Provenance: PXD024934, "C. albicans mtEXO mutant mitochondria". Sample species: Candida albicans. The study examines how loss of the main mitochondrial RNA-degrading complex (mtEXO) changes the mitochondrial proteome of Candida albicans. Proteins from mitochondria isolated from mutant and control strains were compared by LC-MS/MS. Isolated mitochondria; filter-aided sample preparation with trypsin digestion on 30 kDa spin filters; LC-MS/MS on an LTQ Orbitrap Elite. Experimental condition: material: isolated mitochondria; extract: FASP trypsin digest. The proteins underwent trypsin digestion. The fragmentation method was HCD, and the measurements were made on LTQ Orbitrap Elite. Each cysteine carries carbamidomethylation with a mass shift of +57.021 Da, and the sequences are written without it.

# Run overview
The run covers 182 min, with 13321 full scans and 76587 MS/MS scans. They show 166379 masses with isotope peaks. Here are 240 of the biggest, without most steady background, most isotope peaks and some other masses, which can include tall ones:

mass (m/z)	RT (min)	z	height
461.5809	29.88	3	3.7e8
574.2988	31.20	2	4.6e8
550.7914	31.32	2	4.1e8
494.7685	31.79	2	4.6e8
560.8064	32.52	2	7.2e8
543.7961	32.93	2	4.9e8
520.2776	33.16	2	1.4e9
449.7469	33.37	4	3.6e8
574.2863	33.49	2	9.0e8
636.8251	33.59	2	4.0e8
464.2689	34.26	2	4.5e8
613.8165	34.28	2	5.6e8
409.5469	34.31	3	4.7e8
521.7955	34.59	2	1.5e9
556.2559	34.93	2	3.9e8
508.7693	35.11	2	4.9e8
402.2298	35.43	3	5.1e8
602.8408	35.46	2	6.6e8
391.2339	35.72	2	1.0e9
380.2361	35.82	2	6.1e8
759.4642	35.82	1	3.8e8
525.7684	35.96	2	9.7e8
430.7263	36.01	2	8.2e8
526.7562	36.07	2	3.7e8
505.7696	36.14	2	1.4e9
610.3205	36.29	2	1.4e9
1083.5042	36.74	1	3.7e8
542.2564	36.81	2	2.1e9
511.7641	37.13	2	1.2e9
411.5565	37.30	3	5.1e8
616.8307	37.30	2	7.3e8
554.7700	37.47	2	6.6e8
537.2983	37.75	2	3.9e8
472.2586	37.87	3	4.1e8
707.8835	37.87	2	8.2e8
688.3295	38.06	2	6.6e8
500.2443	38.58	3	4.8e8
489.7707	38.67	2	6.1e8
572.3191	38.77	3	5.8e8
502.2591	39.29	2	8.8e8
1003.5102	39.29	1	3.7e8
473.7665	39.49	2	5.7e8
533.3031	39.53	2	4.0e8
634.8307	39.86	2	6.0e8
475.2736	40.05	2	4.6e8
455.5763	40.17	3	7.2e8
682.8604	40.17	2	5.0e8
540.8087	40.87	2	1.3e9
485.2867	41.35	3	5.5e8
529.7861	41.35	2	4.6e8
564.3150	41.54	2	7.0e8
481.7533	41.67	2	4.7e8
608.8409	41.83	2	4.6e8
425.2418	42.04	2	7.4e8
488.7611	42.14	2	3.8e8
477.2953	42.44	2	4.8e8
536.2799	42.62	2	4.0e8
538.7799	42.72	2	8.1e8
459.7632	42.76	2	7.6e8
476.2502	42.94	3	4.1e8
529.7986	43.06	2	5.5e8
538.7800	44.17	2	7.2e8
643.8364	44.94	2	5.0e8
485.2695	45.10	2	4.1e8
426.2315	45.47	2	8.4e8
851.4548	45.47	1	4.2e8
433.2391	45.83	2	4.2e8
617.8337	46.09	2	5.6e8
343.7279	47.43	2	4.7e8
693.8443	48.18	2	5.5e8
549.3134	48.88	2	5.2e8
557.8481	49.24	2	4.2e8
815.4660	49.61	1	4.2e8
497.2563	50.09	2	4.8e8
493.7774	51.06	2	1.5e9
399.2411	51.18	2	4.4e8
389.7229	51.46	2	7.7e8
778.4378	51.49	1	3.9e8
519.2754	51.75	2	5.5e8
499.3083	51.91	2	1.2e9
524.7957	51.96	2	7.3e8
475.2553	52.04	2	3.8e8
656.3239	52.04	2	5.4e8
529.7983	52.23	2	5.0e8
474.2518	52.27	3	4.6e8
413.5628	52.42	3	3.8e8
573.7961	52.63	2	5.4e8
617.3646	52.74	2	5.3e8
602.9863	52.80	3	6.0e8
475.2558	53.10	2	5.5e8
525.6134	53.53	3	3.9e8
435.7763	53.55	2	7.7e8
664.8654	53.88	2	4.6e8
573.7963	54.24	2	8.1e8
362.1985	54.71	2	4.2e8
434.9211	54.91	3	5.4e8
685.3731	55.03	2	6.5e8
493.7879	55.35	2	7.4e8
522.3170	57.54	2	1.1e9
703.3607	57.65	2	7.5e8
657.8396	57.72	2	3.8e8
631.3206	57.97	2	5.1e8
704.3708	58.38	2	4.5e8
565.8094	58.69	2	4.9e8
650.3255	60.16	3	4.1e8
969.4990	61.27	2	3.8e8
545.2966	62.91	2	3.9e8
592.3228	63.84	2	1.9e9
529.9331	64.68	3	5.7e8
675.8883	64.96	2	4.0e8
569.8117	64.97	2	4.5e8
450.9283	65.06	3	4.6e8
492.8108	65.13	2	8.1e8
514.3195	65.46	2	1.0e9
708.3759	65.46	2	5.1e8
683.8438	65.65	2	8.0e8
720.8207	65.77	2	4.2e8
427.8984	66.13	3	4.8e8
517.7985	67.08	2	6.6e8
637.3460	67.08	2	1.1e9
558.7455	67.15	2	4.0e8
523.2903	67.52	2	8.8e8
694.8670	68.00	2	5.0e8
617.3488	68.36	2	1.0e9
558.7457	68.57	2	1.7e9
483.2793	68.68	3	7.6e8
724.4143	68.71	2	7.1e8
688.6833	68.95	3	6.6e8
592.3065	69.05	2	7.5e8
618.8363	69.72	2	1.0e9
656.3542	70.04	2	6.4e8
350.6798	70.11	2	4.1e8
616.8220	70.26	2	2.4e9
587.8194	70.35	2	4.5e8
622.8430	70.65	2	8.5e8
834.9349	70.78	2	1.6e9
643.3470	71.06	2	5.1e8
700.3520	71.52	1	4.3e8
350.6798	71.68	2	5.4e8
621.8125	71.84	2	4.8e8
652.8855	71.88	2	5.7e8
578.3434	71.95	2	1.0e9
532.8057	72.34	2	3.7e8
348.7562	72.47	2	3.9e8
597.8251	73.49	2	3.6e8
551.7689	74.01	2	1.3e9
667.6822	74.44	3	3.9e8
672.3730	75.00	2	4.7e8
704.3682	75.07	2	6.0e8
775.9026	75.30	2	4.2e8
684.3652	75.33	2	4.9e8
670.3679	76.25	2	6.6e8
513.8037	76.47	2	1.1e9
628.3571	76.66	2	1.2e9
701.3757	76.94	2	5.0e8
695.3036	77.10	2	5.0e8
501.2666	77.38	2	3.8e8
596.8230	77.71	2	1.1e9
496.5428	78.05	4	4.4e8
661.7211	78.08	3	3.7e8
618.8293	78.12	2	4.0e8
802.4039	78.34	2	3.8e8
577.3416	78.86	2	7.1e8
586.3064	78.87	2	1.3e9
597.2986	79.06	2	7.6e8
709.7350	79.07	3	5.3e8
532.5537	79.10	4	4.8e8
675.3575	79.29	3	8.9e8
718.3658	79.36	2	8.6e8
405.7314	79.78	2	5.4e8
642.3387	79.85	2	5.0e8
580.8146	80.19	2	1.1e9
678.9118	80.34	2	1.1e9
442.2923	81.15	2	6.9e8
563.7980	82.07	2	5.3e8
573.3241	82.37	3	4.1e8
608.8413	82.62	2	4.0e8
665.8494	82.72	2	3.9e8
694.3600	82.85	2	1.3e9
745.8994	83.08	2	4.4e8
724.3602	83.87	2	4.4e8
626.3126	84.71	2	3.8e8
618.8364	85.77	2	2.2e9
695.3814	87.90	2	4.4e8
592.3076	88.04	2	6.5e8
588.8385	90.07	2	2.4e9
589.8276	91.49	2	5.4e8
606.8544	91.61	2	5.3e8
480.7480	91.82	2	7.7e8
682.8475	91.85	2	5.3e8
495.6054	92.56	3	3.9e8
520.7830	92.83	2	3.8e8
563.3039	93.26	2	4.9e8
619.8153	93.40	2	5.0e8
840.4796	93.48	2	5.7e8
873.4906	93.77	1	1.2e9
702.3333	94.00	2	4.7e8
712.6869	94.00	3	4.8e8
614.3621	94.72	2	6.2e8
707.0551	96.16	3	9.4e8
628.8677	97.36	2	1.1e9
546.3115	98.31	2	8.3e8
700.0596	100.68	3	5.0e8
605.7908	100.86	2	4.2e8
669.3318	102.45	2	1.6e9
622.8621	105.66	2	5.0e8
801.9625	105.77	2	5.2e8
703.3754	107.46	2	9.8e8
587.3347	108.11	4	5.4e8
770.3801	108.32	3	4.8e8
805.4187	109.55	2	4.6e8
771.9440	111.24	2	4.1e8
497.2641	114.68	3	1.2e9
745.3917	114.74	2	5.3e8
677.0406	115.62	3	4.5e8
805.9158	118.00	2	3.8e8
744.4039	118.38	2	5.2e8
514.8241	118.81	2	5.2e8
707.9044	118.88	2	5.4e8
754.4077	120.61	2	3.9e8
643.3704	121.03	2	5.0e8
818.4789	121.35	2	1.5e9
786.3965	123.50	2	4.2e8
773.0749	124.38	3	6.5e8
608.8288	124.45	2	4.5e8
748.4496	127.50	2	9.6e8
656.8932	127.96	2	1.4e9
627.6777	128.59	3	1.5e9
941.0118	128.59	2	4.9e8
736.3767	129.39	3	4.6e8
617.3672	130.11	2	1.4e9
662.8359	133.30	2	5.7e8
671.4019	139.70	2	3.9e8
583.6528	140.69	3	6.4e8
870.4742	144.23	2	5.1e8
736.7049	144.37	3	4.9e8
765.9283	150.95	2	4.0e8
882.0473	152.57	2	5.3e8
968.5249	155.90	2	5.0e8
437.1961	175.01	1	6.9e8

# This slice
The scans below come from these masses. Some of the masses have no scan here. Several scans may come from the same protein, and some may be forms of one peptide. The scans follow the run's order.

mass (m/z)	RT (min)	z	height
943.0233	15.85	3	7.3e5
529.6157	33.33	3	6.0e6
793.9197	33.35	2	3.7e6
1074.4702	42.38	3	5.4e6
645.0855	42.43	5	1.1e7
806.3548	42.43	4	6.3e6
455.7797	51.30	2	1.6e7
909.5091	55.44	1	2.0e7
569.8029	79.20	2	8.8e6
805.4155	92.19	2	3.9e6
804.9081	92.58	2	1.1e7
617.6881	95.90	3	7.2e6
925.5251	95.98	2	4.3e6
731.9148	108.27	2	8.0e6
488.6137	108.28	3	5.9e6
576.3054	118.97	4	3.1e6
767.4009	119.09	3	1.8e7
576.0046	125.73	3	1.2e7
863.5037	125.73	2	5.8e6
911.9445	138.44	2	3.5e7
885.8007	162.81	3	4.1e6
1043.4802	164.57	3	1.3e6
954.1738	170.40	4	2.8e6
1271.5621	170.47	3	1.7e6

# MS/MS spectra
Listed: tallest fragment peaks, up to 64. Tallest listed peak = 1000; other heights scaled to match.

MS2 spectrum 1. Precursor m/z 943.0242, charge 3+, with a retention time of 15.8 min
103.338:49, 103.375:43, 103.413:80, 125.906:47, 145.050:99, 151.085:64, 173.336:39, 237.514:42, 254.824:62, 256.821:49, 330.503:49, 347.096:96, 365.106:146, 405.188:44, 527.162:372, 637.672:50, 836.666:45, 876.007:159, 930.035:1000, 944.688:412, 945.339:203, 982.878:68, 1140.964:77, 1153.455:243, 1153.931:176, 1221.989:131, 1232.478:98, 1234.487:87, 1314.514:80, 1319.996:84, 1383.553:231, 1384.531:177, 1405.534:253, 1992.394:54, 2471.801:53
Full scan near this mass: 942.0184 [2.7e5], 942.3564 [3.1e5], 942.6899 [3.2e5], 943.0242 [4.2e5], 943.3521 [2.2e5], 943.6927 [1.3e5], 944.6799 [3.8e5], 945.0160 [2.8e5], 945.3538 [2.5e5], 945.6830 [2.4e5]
Marked peaks: nothing assigned
Leading candidate: no reliable match

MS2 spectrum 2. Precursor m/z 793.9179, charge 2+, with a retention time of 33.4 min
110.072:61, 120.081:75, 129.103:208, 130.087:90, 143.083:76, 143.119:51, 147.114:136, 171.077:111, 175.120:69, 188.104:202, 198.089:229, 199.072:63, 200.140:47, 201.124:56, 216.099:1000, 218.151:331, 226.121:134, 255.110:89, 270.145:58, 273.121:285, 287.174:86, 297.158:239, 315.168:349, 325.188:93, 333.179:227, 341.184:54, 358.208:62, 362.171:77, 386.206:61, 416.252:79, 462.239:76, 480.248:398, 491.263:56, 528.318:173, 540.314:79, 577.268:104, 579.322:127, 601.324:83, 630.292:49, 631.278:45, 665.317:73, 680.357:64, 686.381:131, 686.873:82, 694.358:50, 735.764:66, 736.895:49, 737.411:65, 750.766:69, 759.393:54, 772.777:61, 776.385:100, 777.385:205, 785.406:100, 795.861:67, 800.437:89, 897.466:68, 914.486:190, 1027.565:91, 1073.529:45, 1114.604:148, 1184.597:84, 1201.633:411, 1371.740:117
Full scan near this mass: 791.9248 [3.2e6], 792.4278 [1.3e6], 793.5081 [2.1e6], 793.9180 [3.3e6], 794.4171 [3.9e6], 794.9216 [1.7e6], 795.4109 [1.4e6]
Marked peaks: y_1-18 (129.10), y_1-17 (130.09), y_1 (147.11), a_2 (188.10), b_2-18 (198.09), b_2-17 (199.07), y_2-18 (200.14), y_2-17 (201.12), b_2 (216.10), y_2 (218.15), b_3-18 (255.11), internal-PTA (270.15), b_3 (273.12), internal-SLN-18 (297.16), internal-SLN (315.17), a_4 (358.21), b_4 (386.21), y_4 (416.25), y_11^2+ (601.32), y_14^2+ (736.90), precursor-17^2+ (785.41), y_7 (800.44), y_8-17 (897.47), y_8 (914.49), y_9 (1027.57), y_10 (1114.60), y_11 (1201.63), y_13 (1371.74)
Leading candidate: NTGISSLNNNRPTAK (prob. 99%)
Protein: DUF155 domain-containing protein (CAALFM_C700610CA, A0A1D8PQM8)

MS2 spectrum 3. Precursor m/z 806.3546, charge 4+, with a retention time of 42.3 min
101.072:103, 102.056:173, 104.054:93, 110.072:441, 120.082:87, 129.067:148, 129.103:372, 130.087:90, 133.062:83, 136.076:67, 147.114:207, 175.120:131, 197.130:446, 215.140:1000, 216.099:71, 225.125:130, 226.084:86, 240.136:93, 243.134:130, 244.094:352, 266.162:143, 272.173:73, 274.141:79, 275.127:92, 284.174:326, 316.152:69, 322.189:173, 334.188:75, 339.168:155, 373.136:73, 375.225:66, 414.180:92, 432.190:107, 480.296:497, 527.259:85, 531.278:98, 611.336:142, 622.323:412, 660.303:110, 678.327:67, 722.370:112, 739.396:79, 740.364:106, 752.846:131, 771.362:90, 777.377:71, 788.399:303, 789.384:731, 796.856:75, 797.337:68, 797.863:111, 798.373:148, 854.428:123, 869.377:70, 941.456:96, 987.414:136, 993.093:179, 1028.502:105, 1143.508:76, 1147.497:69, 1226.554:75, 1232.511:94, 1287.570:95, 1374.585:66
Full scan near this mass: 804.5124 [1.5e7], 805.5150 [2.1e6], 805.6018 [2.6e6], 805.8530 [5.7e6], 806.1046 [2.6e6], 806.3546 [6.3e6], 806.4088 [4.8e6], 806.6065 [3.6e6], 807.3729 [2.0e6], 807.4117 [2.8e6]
Marked peaks: imm(Q) (101.07), a_1 (102.06), imm(M) (104.05), imm(H) (110.07), imm(F) (120.08), y_1-18 (129.10), y_1-17 (130.09), y_1 (147.11), internal-PV (197.13), a_2 (215.14), internal-QS (216.10), b_2-18 (225.13), internal-NE-18 (226.08), b_2 (243.13), internal-NE (244.09), y_2-18 (266.16), y_2 (284.17), internal-PVH (334.19), b_3-18 (339.17), internal-NEE (373.14), y_4 (480.30), y_5 (611.34), y_6-17 (722.37), y_6 (739.40), y_7 (854.43), y_8 (941.46), y_27^3+ (993.09), y_10 (1143.51), y_12 (1287.57)
Leading candidate: EINEESSHFTEGNKDQSGSDSSDQMPVHK with an M+3 precursor (prob. 80%); else EINEESSHFTEGN[Deamidated]KDQSGSDSSDQMPVHK with an M+2 precursor (prob. 5%)
Protein: Uncharacterized protein (CAALFM_C301680CA, A0A1D8PJ88)

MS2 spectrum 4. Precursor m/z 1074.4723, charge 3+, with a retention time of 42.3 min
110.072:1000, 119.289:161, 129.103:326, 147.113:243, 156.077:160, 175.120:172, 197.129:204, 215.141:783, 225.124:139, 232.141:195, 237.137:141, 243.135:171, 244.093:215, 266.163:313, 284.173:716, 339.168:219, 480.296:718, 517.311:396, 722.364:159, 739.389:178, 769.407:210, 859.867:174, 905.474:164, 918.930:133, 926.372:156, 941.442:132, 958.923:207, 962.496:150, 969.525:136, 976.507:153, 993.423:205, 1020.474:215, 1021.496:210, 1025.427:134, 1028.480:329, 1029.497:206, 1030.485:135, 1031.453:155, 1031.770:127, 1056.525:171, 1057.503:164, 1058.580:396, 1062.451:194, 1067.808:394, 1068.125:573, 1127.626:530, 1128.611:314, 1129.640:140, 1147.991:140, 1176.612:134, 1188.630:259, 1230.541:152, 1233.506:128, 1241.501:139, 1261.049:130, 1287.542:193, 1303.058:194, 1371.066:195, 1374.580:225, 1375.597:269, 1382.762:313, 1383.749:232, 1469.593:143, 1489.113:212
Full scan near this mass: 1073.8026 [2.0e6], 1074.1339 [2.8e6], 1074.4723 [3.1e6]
Marked peaks: imm(H) (110.07), y_1-18 (129.10), y_1 (147.11), internal-PV (197.13), a_2 (215.14), b_2-18 (225.12), y_4-17^2+ (232.14), b_2 (243.14), internal-NE (244.09), y_2-18 (266.16), y_2 (284.17), b_3-18 (339.17), y_4 (480.30), y_6-17 (722.36), y_6 (739.39), b_8 (926.37), y_8 (941.44), y_18^2+ (958.92), y_9 (1028.48), precursor-18^3+ (1067.81), precursor-17^3+ (1068.13), y_11 (1230.54), y_12 (1287.54), y_24^2+ (1303.06), y_13 (1374.58), y_27^2+ (1489.11)
Leading candidate: EINEESSHFTEGNKDQSGSDSSDQMPVHK with an M+2 precursor (prob. 90%)
Protein: Uncharacterized protein (CAALFM_C301680CA, A0A1D8PJ88)

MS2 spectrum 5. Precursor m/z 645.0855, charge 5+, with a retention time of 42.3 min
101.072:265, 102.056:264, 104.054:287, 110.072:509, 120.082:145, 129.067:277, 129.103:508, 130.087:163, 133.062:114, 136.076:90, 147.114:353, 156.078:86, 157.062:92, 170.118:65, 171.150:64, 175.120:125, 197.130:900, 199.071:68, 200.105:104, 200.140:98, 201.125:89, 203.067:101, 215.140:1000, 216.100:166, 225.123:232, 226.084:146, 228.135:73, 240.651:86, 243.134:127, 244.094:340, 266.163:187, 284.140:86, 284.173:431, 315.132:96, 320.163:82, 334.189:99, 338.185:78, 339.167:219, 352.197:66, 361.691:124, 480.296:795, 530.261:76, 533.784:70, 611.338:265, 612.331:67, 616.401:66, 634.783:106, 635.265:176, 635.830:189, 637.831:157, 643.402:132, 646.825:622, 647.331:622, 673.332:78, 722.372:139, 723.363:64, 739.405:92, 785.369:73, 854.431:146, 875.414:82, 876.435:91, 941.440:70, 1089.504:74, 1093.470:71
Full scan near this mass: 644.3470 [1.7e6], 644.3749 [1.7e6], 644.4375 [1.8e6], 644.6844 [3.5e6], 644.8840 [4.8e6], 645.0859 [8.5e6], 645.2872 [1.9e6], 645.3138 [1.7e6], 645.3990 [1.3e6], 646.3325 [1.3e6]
Marked peaks: imm(Q) (101.07), a_1 (102.06), imm(M) (104.05), imm(H) (110.07), imm(F) (120.08), y_1-18 (129.10), y_1-17 (130.09), y_1 (147.11), internal-PV (197.13), internal-IN-28 (200.14), internal-SD (203.07), a_2 (215.14), internal-QS (216.10), b_2-18 (225.12), internal-NE-18 (226.08), internal-IN (228.14), y_4^2+ (240.65), b_2 (243.13), internal-NE (244.09), y_2-18 (266.16), y_2 (284.17), internal-PVH (334.19), b_3-18 (339.17), y_6-17^2+ (361.69), y_4 (480.30), y_5 (611.34), y_6-17 (722.37), y_6 (739.41), y_7 (854.43), y_8 (941.44)
Leading candidate: EINEESSHFTEGNKDQSGSDSSDQMPVHK with an M+2 precursor (prob. 85%)
Protein: Uncharacterized protein (CAALFM_C301680CA, A0A1D8PJ88)

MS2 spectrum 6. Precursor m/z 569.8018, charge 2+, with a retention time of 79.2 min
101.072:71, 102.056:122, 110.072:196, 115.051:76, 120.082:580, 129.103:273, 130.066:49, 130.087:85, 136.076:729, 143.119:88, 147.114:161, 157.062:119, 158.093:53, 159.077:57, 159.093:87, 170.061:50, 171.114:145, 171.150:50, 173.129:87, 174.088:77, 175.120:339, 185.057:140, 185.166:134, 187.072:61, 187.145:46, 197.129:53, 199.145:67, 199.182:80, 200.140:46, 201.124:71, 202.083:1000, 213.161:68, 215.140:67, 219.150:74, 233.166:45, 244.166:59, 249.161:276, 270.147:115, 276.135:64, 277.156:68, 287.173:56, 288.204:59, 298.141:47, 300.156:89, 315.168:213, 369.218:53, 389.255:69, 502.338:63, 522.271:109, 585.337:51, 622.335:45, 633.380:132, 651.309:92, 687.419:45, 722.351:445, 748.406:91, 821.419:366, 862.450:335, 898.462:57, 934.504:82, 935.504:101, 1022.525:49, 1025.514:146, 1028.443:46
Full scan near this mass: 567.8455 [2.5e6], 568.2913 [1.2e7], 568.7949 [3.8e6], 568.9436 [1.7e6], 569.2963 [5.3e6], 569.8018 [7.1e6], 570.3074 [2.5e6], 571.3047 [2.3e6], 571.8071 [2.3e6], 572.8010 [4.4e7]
Marked peaks: imm(Y) (136.08), y_1-17 (158.09), y_1 (175.12), a_2 (249.16), b_2 (277.16), y_2 (288.20), y_3 (389.26), y_4 (502.34), y_5 (633.38), y_6 (748.41), y_7 (862.45), y_8 (1025.51)
Leading candidate: IYNDMITLR (prob. 99%)
Protein: DUF155 domain-containing protein (CAALFM_C700610CA, A0A1D8PQM8)
Likely co-fragmented peptide: SNIVAEFAER (2+), giving b_2 (202.08), b_3 (315.17), y_4 (522.27), y_5 (651.31), y_6 (722.35), y_7 (821.42), y_8 (934.50)

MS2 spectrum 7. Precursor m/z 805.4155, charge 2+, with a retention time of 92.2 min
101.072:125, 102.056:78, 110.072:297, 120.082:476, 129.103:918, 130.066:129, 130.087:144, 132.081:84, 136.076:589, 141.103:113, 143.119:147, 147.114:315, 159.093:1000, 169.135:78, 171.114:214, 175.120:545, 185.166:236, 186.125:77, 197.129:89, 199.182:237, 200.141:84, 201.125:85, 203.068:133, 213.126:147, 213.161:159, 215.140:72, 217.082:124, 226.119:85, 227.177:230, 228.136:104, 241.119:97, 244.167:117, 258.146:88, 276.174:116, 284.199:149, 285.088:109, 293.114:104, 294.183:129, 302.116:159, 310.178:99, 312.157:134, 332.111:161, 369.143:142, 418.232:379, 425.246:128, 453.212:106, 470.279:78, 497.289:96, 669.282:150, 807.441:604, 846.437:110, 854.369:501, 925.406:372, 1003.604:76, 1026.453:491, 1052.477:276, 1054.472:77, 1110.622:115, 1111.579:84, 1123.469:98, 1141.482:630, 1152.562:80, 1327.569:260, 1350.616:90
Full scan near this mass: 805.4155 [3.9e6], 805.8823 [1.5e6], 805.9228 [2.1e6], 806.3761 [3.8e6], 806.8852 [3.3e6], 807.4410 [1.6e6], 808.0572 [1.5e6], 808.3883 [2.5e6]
Marked peaks: imm(E) (102.06), y_1-18 (129.10), y_1-17 (130.09), imm(Y) (136.08), y_1 (147.11), a_2 (199.18), b_2 (227.18), b_4-18 (425.25), y_8 (1052.48)
Leading candidate: LLDTIPYEENCLK with an M+2 precursor (prob. 35%)
Protein: Uncharacterized protein (CAALFM_C301680CA, A0A1D8PJ88), if the peptide is right

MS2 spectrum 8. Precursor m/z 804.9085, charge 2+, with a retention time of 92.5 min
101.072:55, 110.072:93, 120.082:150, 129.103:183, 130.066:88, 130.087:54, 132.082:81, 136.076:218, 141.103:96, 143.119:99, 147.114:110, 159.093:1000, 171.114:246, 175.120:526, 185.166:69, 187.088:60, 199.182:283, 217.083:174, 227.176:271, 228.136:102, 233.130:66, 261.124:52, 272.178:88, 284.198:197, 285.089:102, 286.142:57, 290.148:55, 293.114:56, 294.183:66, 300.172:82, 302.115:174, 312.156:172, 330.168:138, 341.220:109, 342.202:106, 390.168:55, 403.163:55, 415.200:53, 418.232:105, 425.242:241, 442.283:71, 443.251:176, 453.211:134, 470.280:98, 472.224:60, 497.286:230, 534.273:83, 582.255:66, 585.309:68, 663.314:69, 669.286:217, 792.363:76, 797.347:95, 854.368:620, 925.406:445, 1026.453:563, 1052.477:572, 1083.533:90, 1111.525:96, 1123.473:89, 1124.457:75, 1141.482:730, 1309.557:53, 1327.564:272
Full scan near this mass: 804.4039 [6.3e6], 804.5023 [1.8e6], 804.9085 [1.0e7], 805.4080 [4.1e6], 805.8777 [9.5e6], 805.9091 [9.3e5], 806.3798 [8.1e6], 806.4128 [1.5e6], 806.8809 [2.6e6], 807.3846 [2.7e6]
Marked peaks: y_1-18 (129.10), y_1-17 (130.09), imm(Y) (136.08), y_1 (147.11), a_2 (199.18), b_2 (227.18), internal-LDT-18 (312.16), internal-LDT (330.17), b_3 (342.20), internal-PYE (390.17), b_4-18 (425.24), b_4 (443.25), y_4 (534.27), y_5 (663.31), y_6 (792.36), y_8 (1052.48)
Leading candidate: LLDTIPYEENCLK with an M+1 precursor (prob. 99%)
Protein: Uncharacterized protein (CAALFM_C301680CA, A0A1D8PJ88)

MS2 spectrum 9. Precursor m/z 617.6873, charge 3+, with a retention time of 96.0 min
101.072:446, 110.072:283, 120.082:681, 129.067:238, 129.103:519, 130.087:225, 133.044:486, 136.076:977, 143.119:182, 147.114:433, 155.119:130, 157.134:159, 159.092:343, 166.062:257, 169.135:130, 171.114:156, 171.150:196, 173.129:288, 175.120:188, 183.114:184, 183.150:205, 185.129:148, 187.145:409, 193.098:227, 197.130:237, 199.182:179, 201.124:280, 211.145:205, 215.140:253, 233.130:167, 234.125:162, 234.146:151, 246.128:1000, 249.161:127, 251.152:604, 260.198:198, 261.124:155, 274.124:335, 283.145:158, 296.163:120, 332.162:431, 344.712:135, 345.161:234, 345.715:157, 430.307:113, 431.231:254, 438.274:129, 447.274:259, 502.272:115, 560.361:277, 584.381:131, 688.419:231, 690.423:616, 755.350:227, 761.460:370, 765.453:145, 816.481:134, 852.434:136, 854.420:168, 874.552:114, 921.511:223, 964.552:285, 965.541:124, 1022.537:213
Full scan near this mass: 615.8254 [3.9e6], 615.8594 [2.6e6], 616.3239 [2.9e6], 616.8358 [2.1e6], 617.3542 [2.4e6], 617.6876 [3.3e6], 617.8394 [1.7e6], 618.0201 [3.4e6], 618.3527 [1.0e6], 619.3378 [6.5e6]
Marked peaks: imm(Q) (101.07), imm(H) (110.07), y_1-18 (129.10), y_1-17 (130.09), imm(C(cam)) (133.04), imm(Y) (136.08), y_1 (147.11), b_2 (251.15), y_2 (260.20), internal-APY (332.16), b_6^2+ (344.71), internal-CLA (345.16), y_6^2+ (345.72), y_4 (430.31), internal-PYAV (431.23), internal-PVIQ (438.27), b_4 (447.27), b_5 (560.36), b_6 (688.42), y_6 (690.42), y_7 (761.46), b_7 (816.48), y_8 (874.55)
Leading candidate: IHPVIQQCLAPYAVLK with an M+1 precursor (prob. 99%)
Protein: Nuclear pore complex protein Nup85 (NUP85, Q5ANL4)

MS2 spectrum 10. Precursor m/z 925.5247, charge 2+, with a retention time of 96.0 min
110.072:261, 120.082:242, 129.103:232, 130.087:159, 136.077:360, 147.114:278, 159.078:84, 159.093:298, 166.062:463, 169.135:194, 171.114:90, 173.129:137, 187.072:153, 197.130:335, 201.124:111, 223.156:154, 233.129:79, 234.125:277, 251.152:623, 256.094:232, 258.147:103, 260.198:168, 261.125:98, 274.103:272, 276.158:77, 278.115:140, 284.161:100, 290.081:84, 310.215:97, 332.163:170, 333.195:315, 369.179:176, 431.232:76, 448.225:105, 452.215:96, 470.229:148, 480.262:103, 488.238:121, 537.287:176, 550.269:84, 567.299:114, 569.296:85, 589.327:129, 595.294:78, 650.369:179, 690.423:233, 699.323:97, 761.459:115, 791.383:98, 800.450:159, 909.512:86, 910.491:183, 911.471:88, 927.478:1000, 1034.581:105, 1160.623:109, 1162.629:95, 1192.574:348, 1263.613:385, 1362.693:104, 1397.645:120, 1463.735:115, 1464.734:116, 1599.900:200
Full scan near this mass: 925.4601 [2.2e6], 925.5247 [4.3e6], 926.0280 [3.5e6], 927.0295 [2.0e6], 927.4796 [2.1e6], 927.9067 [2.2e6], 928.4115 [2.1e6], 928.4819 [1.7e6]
Marked peaks: imm(H) (110.07), y_1-18 (129.10), y_1-17 (130.09), imm(Y) (136.08), y_1 (147.11), a_2 (223.16), b_2 (251.15), y_2 (260.20), internal-PVI (310.22), internal-APY (332.16), internal-PYAV (431.23), y_6 (690.42), y_7 (761.46), y_14^2+ (800.45), y_9 (1034.58), b_10 (1160.62), y_10 (1162.63), y_14 (1599.90)
Leading candidate: IHPVIQQCLAPYAVLK (prob. 90%)
Protein: Nuclear pore complex protein Nup85 (NUP85, Q5ANL4)

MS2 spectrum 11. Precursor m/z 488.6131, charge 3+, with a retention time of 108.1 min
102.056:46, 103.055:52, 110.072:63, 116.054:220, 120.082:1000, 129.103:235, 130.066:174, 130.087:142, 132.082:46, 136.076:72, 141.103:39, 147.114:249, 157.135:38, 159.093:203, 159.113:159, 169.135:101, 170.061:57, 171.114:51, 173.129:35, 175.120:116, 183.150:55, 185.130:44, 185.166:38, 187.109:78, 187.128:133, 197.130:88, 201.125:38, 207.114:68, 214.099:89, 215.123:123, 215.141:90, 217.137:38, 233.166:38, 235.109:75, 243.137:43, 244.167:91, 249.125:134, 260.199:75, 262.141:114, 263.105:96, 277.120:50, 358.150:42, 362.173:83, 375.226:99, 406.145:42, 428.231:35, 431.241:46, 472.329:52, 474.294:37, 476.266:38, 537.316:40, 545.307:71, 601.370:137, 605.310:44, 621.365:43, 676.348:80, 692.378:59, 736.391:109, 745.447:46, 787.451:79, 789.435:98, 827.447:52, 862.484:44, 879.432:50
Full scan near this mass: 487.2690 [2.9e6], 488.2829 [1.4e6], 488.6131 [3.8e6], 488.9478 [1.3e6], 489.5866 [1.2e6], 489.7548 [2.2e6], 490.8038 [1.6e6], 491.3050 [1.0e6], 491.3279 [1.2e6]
Marked peaks: imm(E) (102.06), imm(F) (120.08), y_1-18 (129.10), y_1-17 (130.09), y_1 (147.11), a_2 (249.13), y_2 (260.20), b_2 (277.12), y_9^2+ (537.32), y_6 (745.45)
Leading candidate: FELTNLKEDLLK with an M+1 precursor (prob. 80%); else GLTRKIYQELDK (prob. 5%)
Protein: Uncharacterized protein (CAALFM_C301680CA, A0A1D8PJ88), if the peptide is right

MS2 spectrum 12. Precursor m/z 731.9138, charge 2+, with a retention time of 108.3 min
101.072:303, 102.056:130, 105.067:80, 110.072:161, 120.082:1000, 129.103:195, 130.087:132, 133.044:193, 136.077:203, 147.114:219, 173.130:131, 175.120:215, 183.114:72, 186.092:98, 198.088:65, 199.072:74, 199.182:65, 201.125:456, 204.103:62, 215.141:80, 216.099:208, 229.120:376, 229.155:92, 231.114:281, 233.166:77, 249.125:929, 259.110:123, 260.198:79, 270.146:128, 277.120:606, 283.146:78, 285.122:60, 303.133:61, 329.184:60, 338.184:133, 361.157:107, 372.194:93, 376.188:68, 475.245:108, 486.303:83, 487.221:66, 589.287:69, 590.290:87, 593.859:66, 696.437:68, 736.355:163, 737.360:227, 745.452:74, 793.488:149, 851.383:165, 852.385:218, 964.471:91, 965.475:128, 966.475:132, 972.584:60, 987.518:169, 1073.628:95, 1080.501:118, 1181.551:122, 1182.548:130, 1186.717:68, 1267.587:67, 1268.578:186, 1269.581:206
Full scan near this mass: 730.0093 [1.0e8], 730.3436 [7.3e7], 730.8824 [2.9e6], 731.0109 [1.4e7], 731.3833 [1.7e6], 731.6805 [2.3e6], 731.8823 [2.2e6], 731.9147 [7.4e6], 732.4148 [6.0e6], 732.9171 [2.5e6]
Marked peaks: imm(E) (102.06), imm(F) (120.08), y_1-18 (129.10), y_1-17 (130.09), y_1 (147.11), a_2 (249.13), b_2-18 (259.11), y_2 (260.20), b_2 (277.12), internal-LTN (329.18), b_3-18 (372.19), y_10^2+ (593.86), y_6 (745.45), y_8 (972.58), y_9 (1073.63), y_10 (1186.72)
Leading candidate: FELTNLKEDLLK (prob. 99%)
Protein: Uncharacterized protein (CAALFM_C301680CA, A0A1D8PJ88)

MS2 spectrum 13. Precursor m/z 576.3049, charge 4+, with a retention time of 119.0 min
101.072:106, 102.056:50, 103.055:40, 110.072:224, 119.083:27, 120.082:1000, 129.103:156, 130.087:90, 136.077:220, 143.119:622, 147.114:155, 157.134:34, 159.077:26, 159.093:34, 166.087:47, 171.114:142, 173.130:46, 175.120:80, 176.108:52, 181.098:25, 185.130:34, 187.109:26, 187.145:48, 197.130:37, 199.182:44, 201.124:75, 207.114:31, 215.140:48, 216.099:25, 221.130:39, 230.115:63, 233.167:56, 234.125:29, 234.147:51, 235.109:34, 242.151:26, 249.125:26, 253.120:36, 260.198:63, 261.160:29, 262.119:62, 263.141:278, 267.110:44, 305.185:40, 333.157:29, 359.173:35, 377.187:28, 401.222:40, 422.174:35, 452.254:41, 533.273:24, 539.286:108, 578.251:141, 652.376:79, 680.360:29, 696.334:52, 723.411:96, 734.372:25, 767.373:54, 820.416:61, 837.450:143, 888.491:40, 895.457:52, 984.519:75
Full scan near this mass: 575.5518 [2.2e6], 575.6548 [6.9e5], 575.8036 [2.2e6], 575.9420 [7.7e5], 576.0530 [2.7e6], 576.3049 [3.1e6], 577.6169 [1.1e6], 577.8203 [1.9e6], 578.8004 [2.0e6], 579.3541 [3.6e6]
Marked peaks: imm(Q) (101.07), imm(E) (102.06), imm(H) (110.07), imm(F) (120.08), y_1-18 (129.10), y_1-17 (130.09), imm(Y) (136.08), a_2 (143.12), y_1 (147.11), b_2 (171.11), internal-SQ (216.10), internal-FT-28 (221.13), internal-TQ (230.12), internal-LF-28 (233.17), internal-QI (242.15), internal-FT (249.13), y_2 (260.20), internal-LF (261.16), internal-HE (267.11), internal-FTQ-18 (359.17), internal-FTQ (377.19), b_4-18 (401.22), y_5 (680.36), y_13^2+ (820.42), y_7 (895.46)
Leading candidate: GLFTQIHEVIEHSQYQELK with an M+3 precursor (prob. 90%)
Protein: Nuclear pore complex protein Nup85 (NUP85, Q5ANL4)

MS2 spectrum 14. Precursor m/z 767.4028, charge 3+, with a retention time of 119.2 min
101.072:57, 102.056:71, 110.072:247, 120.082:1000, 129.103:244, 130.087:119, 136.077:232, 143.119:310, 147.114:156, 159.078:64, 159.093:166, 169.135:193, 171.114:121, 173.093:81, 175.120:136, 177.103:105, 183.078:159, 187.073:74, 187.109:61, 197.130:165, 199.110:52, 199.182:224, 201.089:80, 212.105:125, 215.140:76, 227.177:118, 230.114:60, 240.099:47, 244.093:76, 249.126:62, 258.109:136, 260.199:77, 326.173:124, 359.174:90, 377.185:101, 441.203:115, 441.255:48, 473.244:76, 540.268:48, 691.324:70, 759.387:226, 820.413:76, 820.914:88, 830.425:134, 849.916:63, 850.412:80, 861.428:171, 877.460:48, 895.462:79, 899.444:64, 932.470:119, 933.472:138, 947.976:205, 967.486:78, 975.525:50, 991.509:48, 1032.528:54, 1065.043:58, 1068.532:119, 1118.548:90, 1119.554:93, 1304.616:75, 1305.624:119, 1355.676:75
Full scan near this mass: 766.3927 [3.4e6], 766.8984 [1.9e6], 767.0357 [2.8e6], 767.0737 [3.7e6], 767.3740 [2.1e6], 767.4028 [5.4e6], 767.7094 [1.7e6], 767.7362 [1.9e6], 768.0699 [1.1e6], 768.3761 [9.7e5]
Marked peaks: imm(Q) (101.07), imm(E) (102.06), imm(H) (110.07), imm(F) (120.08), y_1-18 (129.10), y_1-17 (130.09), imm(Y) (136.08), a_2 (143.12), y_1 (147.11), b_2 (171.11), y_2 (260.20), internal-FTQ-18 (359.17), internal-FTQ (377.19), y_13^2+ (820.41), y_13^2+ M+1 (820.91), y_7 (895.46), y_15-17^2+ (932.47), y_16^2+ (991.51), y_17^2+ (1065.04), b_18-17^2+ (1068.53)
Leading candidate: GLFTQIHEVIEHSQYQELK with an M+1 precursor (prob. 90%)
Protein: Nuclear pore complex protein Nup85 (NUP85, Q5ANL4)

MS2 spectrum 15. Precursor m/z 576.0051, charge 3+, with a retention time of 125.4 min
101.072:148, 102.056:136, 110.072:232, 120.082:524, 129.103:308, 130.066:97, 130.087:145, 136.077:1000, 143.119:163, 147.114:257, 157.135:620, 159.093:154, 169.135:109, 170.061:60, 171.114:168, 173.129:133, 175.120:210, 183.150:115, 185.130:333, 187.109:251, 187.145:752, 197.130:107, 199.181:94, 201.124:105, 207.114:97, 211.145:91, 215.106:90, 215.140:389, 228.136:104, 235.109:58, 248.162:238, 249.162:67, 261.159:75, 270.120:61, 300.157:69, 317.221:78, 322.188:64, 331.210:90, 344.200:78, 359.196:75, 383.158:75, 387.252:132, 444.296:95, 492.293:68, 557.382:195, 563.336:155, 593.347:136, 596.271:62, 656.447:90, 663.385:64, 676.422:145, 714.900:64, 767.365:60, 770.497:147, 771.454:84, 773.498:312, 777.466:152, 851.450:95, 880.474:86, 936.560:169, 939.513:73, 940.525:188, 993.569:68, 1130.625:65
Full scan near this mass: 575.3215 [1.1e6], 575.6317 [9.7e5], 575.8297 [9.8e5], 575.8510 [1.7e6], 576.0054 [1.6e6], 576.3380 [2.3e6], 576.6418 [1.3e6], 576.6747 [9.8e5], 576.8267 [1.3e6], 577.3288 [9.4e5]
Marked peaks: imm(Q) (101.07), imm(E) (102.06), imm(H) (110.07), y_1-18 (129.10), y_1-17 (130.09), imm(Y) (136.08), y_1 (147.11), a_2 (157.14), b_2 (185.13), y_2 (248.16), y_3-18 (359.20), internal-LQHL (492.29), y_12^2+ (714.90), y_7 (880.47), y_8 (993.57), y_9 (1130.63)
Leading candidate: ALLGLQHLNYLLETK (prob. 99%)
Protein: Uncharacterized protein (CAALFM_C301680CA, A0A1D8PJ88)

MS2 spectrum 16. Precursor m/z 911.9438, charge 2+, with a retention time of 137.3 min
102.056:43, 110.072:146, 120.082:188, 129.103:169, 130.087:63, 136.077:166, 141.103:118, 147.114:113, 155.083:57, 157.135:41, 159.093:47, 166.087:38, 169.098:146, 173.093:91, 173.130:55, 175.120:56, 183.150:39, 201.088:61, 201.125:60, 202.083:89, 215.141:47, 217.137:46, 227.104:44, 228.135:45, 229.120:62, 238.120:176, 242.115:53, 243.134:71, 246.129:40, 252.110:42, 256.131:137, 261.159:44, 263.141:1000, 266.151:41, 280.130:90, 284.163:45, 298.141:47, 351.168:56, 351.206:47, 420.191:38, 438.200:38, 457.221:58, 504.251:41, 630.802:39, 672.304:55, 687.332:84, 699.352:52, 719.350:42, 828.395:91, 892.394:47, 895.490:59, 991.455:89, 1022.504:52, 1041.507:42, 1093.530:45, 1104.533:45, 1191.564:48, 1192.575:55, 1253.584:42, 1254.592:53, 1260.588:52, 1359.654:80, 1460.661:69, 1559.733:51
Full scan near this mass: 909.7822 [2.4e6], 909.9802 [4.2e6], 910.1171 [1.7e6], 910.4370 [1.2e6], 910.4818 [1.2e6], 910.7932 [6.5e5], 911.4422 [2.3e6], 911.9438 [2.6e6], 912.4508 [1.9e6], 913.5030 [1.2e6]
Marked peaks: nothing assigned
Leading candidate: none found

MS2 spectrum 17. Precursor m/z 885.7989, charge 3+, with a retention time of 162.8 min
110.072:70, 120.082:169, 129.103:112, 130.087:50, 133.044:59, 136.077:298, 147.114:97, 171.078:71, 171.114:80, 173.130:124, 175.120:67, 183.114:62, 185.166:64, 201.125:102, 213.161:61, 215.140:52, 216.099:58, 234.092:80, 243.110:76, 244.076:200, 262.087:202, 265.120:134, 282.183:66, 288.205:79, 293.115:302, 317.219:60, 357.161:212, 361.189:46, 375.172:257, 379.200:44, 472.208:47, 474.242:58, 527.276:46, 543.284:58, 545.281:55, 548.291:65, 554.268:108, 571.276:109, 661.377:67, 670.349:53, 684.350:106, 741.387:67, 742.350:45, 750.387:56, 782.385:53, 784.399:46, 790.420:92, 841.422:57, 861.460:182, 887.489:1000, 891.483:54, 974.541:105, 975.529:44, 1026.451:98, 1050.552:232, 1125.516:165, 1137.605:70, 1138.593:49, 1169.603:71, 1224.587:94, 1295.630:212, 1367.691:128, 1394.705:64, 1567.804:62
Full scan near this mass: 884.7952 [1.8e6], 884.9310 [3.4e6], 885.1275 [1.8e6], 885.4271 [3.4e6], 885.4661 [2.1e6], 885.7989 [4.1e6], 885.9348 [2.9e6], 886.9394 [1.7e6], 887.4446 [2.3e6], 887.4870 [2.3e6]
Marked peaks: imm(H) (110.07), imm(Y) (136.08), y_1 (175.12), a_2 (185.17), b_2 (213.16), y_2 (288.21), y_4 (548.29), y_5 (661.38), y_6 (790.42), y_7 (861.46), y_8 (974.54), b_9 (1050.55), y_9 (1137.61)
Leading candidate: VLETLHELDPPTTAYLAELMELR with an M+1 precursor (prob. 90%)
Protein: Nuclear pore complex protein Nup85 (NUP85, Q5ANL4)

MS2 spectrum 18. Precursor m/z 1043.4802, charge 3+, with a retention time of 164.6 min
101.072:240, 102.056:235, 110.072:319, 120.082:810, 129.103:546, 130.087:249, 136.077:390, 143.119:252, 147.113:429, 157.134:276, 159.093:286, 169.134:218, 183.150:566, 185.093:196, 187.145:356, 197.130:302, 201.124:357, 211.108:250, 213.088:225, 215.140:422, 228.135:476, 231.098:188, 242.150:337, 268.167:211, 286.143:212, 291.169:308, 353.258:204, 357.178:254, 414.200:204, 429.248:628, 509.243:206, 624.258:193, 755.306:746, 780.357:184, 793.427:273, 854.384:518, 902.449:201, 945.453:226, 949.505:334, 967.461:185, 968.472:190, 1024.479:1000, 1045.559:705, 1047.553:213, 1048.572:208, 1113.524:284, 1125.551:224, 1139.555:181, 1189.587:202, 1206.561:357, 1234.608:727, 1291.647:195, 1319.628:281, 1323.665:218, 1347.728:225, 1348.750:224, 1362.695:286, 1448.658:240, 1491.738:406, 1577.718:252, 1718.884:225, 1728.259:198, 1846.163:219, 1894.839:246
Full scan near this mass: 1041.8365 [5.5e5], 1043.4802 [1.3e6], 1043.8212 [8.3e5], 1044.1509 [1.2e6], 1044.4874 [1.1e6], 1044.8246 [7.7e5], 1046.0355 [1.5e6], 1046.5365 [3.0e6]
Marked peaks: imm(E) (102.06), imm(F) (120.08), y_1-18 (129.10), y_1-17 (130.09), y_1 (147.11), a_2 (187.15), b_2-18 (197.13), b_2 (215.14), internal-PIG (268.17), y_3 (291.17), y_5 (509.24), y_6 (624.26), y_7 (755.31), b_13-18^2+ (780.36), y_8 (854.38), y_9 (967.46), y_9 M+1 (968.47), y_10 (1024.48), b_10 (1206.56), y_12 (1234.61), a_11 (1291.65), b_11 (1319.63), y_26-18^2+ (1448.66), b_13 (1577.72), b_16 (1894.84)
Leading candidate: LTEDDITRFDLEEDDSPIGLVMDSMGSK (prob. 90%)
Protein: Nuclear pore complex protein Nup85 (NUP85, Q5ANL4)

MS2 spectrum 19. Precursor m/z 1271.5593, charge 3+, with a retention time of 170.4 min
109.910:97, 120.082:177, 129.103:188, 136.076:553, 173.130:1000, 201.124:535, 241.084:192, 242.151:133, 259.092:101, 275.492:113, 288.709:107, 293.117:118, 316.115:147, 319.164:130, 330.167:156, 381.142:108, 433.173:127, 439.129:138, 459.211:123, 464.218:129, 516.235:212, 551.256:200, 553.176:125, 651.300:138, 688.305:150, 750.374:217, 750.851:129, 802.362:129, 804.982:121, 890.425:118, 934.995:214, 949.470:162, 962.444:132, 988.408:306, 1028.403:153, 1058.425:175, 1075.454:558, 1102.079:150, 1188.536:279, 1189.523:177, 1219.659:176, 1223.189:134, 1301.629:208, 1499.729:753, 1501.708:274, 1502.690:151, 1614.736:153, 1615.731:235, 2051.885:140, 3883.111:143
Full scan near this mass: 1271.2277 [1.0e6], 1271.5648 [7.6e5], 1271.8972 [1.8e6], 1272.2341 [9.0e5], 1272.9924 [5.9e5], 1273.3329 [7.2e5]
Marked peaks: imm(F) (120.08), y_1-18 (129.10), imm(Y) (136.08), a_2 (173.13), b_2 (201.12), internal-EE-18 (241.08), internal-EE (259.09), internal-EEG (316.12), b_3 (330.17), internal-CYD (439.13), b_4 (459.21), y_4 (464.22), b_5 (516.24), y_5 (551.26), internal-NCYD (553.18), y_12^2+ (651.30), y_6 (688.31), y_14^2+ (750.37), y_7 (802.36), y_9 (988.41), y_10-17 (1058.43), y_10 (1075.45), y_11 (1188.54), y_12 (1301.63), y_14 (1499.73), y_15 (1614.74), y_15 M+1 (1615.73), y_18 (2051.89)
Leading candidate: SLEEGYMYEALNN[Deamidated]FVNCYDPTLLSGENHSEGMK (prob. 35%); else SLEEGYMYEALN[Deamidated]NFVNCYDPTLLSGENHSEGMK (prob. 30%); else SLEEGYMYEALNNFVNCYDPTLLSGENHSEGMK with an M+1 precursor (prob. 20%)
Protein: Nuclear pore complex protein Nup85 (NUP85, Q5ANL4)

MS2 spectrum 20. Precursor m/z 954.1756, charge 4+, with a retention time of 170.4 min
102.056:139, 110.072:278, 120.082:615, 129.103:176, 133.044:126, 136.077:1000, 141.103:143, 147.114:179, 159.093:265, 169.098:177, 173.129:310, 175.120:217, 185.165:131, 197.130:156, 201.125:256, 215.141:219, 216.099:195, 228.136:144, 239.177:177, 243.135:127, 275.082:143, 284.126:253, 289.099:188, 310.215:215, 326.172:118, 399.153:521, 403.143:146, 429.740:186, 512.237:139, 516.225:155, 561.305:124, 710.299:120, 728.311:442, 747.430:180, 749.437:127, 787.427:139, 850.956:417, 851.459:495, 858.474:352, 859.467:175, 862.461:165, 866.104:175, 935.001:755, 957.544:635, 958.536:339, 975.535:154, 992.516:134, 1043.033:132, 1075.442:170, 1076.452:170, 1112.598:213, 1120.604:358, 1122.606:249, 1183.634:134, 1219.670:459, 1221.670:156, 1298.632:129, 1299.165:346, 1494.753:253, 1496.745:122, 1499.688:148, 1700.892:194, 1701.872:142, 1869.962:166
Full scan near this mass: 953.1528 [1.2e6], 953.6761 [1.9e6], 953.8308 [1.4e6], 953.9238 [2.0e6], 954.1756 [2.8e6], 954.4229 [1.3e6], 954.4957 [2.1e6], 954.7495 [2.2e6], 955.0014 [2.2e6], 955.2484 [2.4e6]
Marked peaks: imm(E) (102.06), imm(H) (110.07), imm(F) (120.08), y_1-18 (129.10), imm(C(cam)) (133.04), imm(Y) (136.08), y_1 (147.11), a_2 (173.13), b_2 (201.13), b_5 (516.23), y_10 (1075.44), y_10 M+1 (1076.45), y_14 (1499.69)
Leading candidate: SLEEGYMYEALNNFVNCYDPTLLSGENHSEGMK with an M+2 precursor (prob. 25%)
Protein: Nuclear pore complex protein Nup85 (NUP85, Q5ANL4), if the peptide is right

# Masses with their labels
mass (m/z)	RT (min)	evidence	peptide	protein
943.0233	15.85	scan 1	no label	-
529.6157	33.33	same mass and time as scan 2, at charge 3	NTGISSLNNNRPTAK	DUF155 domain-containing protein (A0A1D8PQM8)
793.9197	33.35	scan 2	NTGISSLNNNRPTAK	DUF155 domain-containing protein (A0A1D8PQM8)
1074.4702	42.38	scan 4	EINEESSHFTEGNKDQSGSDSSDQMPVHK with an M+2 precursor	Uncharacterized protein (A0A1D8PJ88)
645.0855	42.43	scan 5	EINEESSHFTEGNKDQSGSDSSDQMPVHK with an M+2 precursor	Uncharacterized protein (A0A1D8PJ88)
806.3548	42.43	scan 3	EINEESSHFTEGNKDQSGSDSSDQMPVHK with an M+3 precursor (uncertain)	Uncharacterized protein (A0A1D8PJ88)
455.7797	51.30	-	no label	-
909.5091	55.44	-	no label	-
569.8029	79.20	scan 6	IYNDMITLR	DUF155 domain-containing protein (A0A1D8PQM8)
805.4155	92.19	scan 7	LLDTIPYEENCLK with an M+2 precursor (only a guess)	Uncharacterized protein (A0A1D8PJ88), if the peptide is right
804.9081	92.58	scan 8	LLDTIPYEENCLK with an M+1 precursor	Uncharacterized protein (A0A1D8PJ88)
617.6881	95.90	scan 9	IHPVIQQCLAPYAVLK with an M+1 precursor	NUP85
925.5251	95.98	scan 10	IHPVIQQCLAPYAVLK	NUP85
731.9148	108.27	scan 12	FELTNLKEDLLK	Uncharacterized protein (A0A1D8PJ88)
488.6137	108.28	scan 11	FELTNLKEDLLK with an M+1 precursor (uncertain)	Uncharacterized protein (A0A1D8PJ88), if the peptide is right
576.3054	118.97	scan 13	GLFTQIHEVIEHSQYQELK with an M+3 precursor	NUP85
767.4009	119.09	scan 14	GLFTQIHEVIEHSQYQELK with an M+1 precursor	NUP85
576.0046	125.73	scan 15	ALLGLQHLNYLLETK	Uncharacterized protein (A0A1D8PJ88)
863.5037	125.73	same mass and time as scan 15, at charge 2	ALLGLQHLNYLLETK	Uncharacterized protein (A0A1D8PJ88)
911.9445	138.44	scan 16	no label	-
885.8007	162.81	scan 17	VLETLHELDPPTTAYLAELMELR with an M+1 precursor	NUP85
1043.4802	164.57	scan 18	LTEDDITRFDLEEDDSPIGLVMDSMGSK	NUP85
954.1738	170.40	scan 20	SLEEGYMYEALNNFVNCYDPTLLSGENHSEGMK with an M+2 precursor (only a guess)	NUP85, if the peptide is right
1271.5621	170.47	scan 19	SLEEGYMYEALNN[Deamidated]FVNCYDPTLLSGENHSEGMK (uncertain)	NUP85

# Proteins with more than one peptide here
- Scans 2 and 6: 2 peptides of DUF155 domain-containing protein (CAALFM_C700610CA, A0A1D8PQM8). These scans cover residues 7-21 and 434-442 of its 596 residues.
- Scans 3, 4, 5, 8, 12 and 15: 4 peptides of Uncharacterized protein (CAALFM_C301680CA, A0A1D8PJ88). These scans cover residues 119-131, 142-170, 258-272 and 337-348 of its 368 residues. Scans 7 and 11 may belong here too.
- Scans 9, 10, 13, 14, 17, 18 and 19: 5 peptides of Nuclear pore complex protein Nup85 (NUP85, Q5ANL4). These scans cover residues 116-143, 254-272, 418-440, 554-586 and 626-641 of its 773 residues. Scan 20 may belong here too.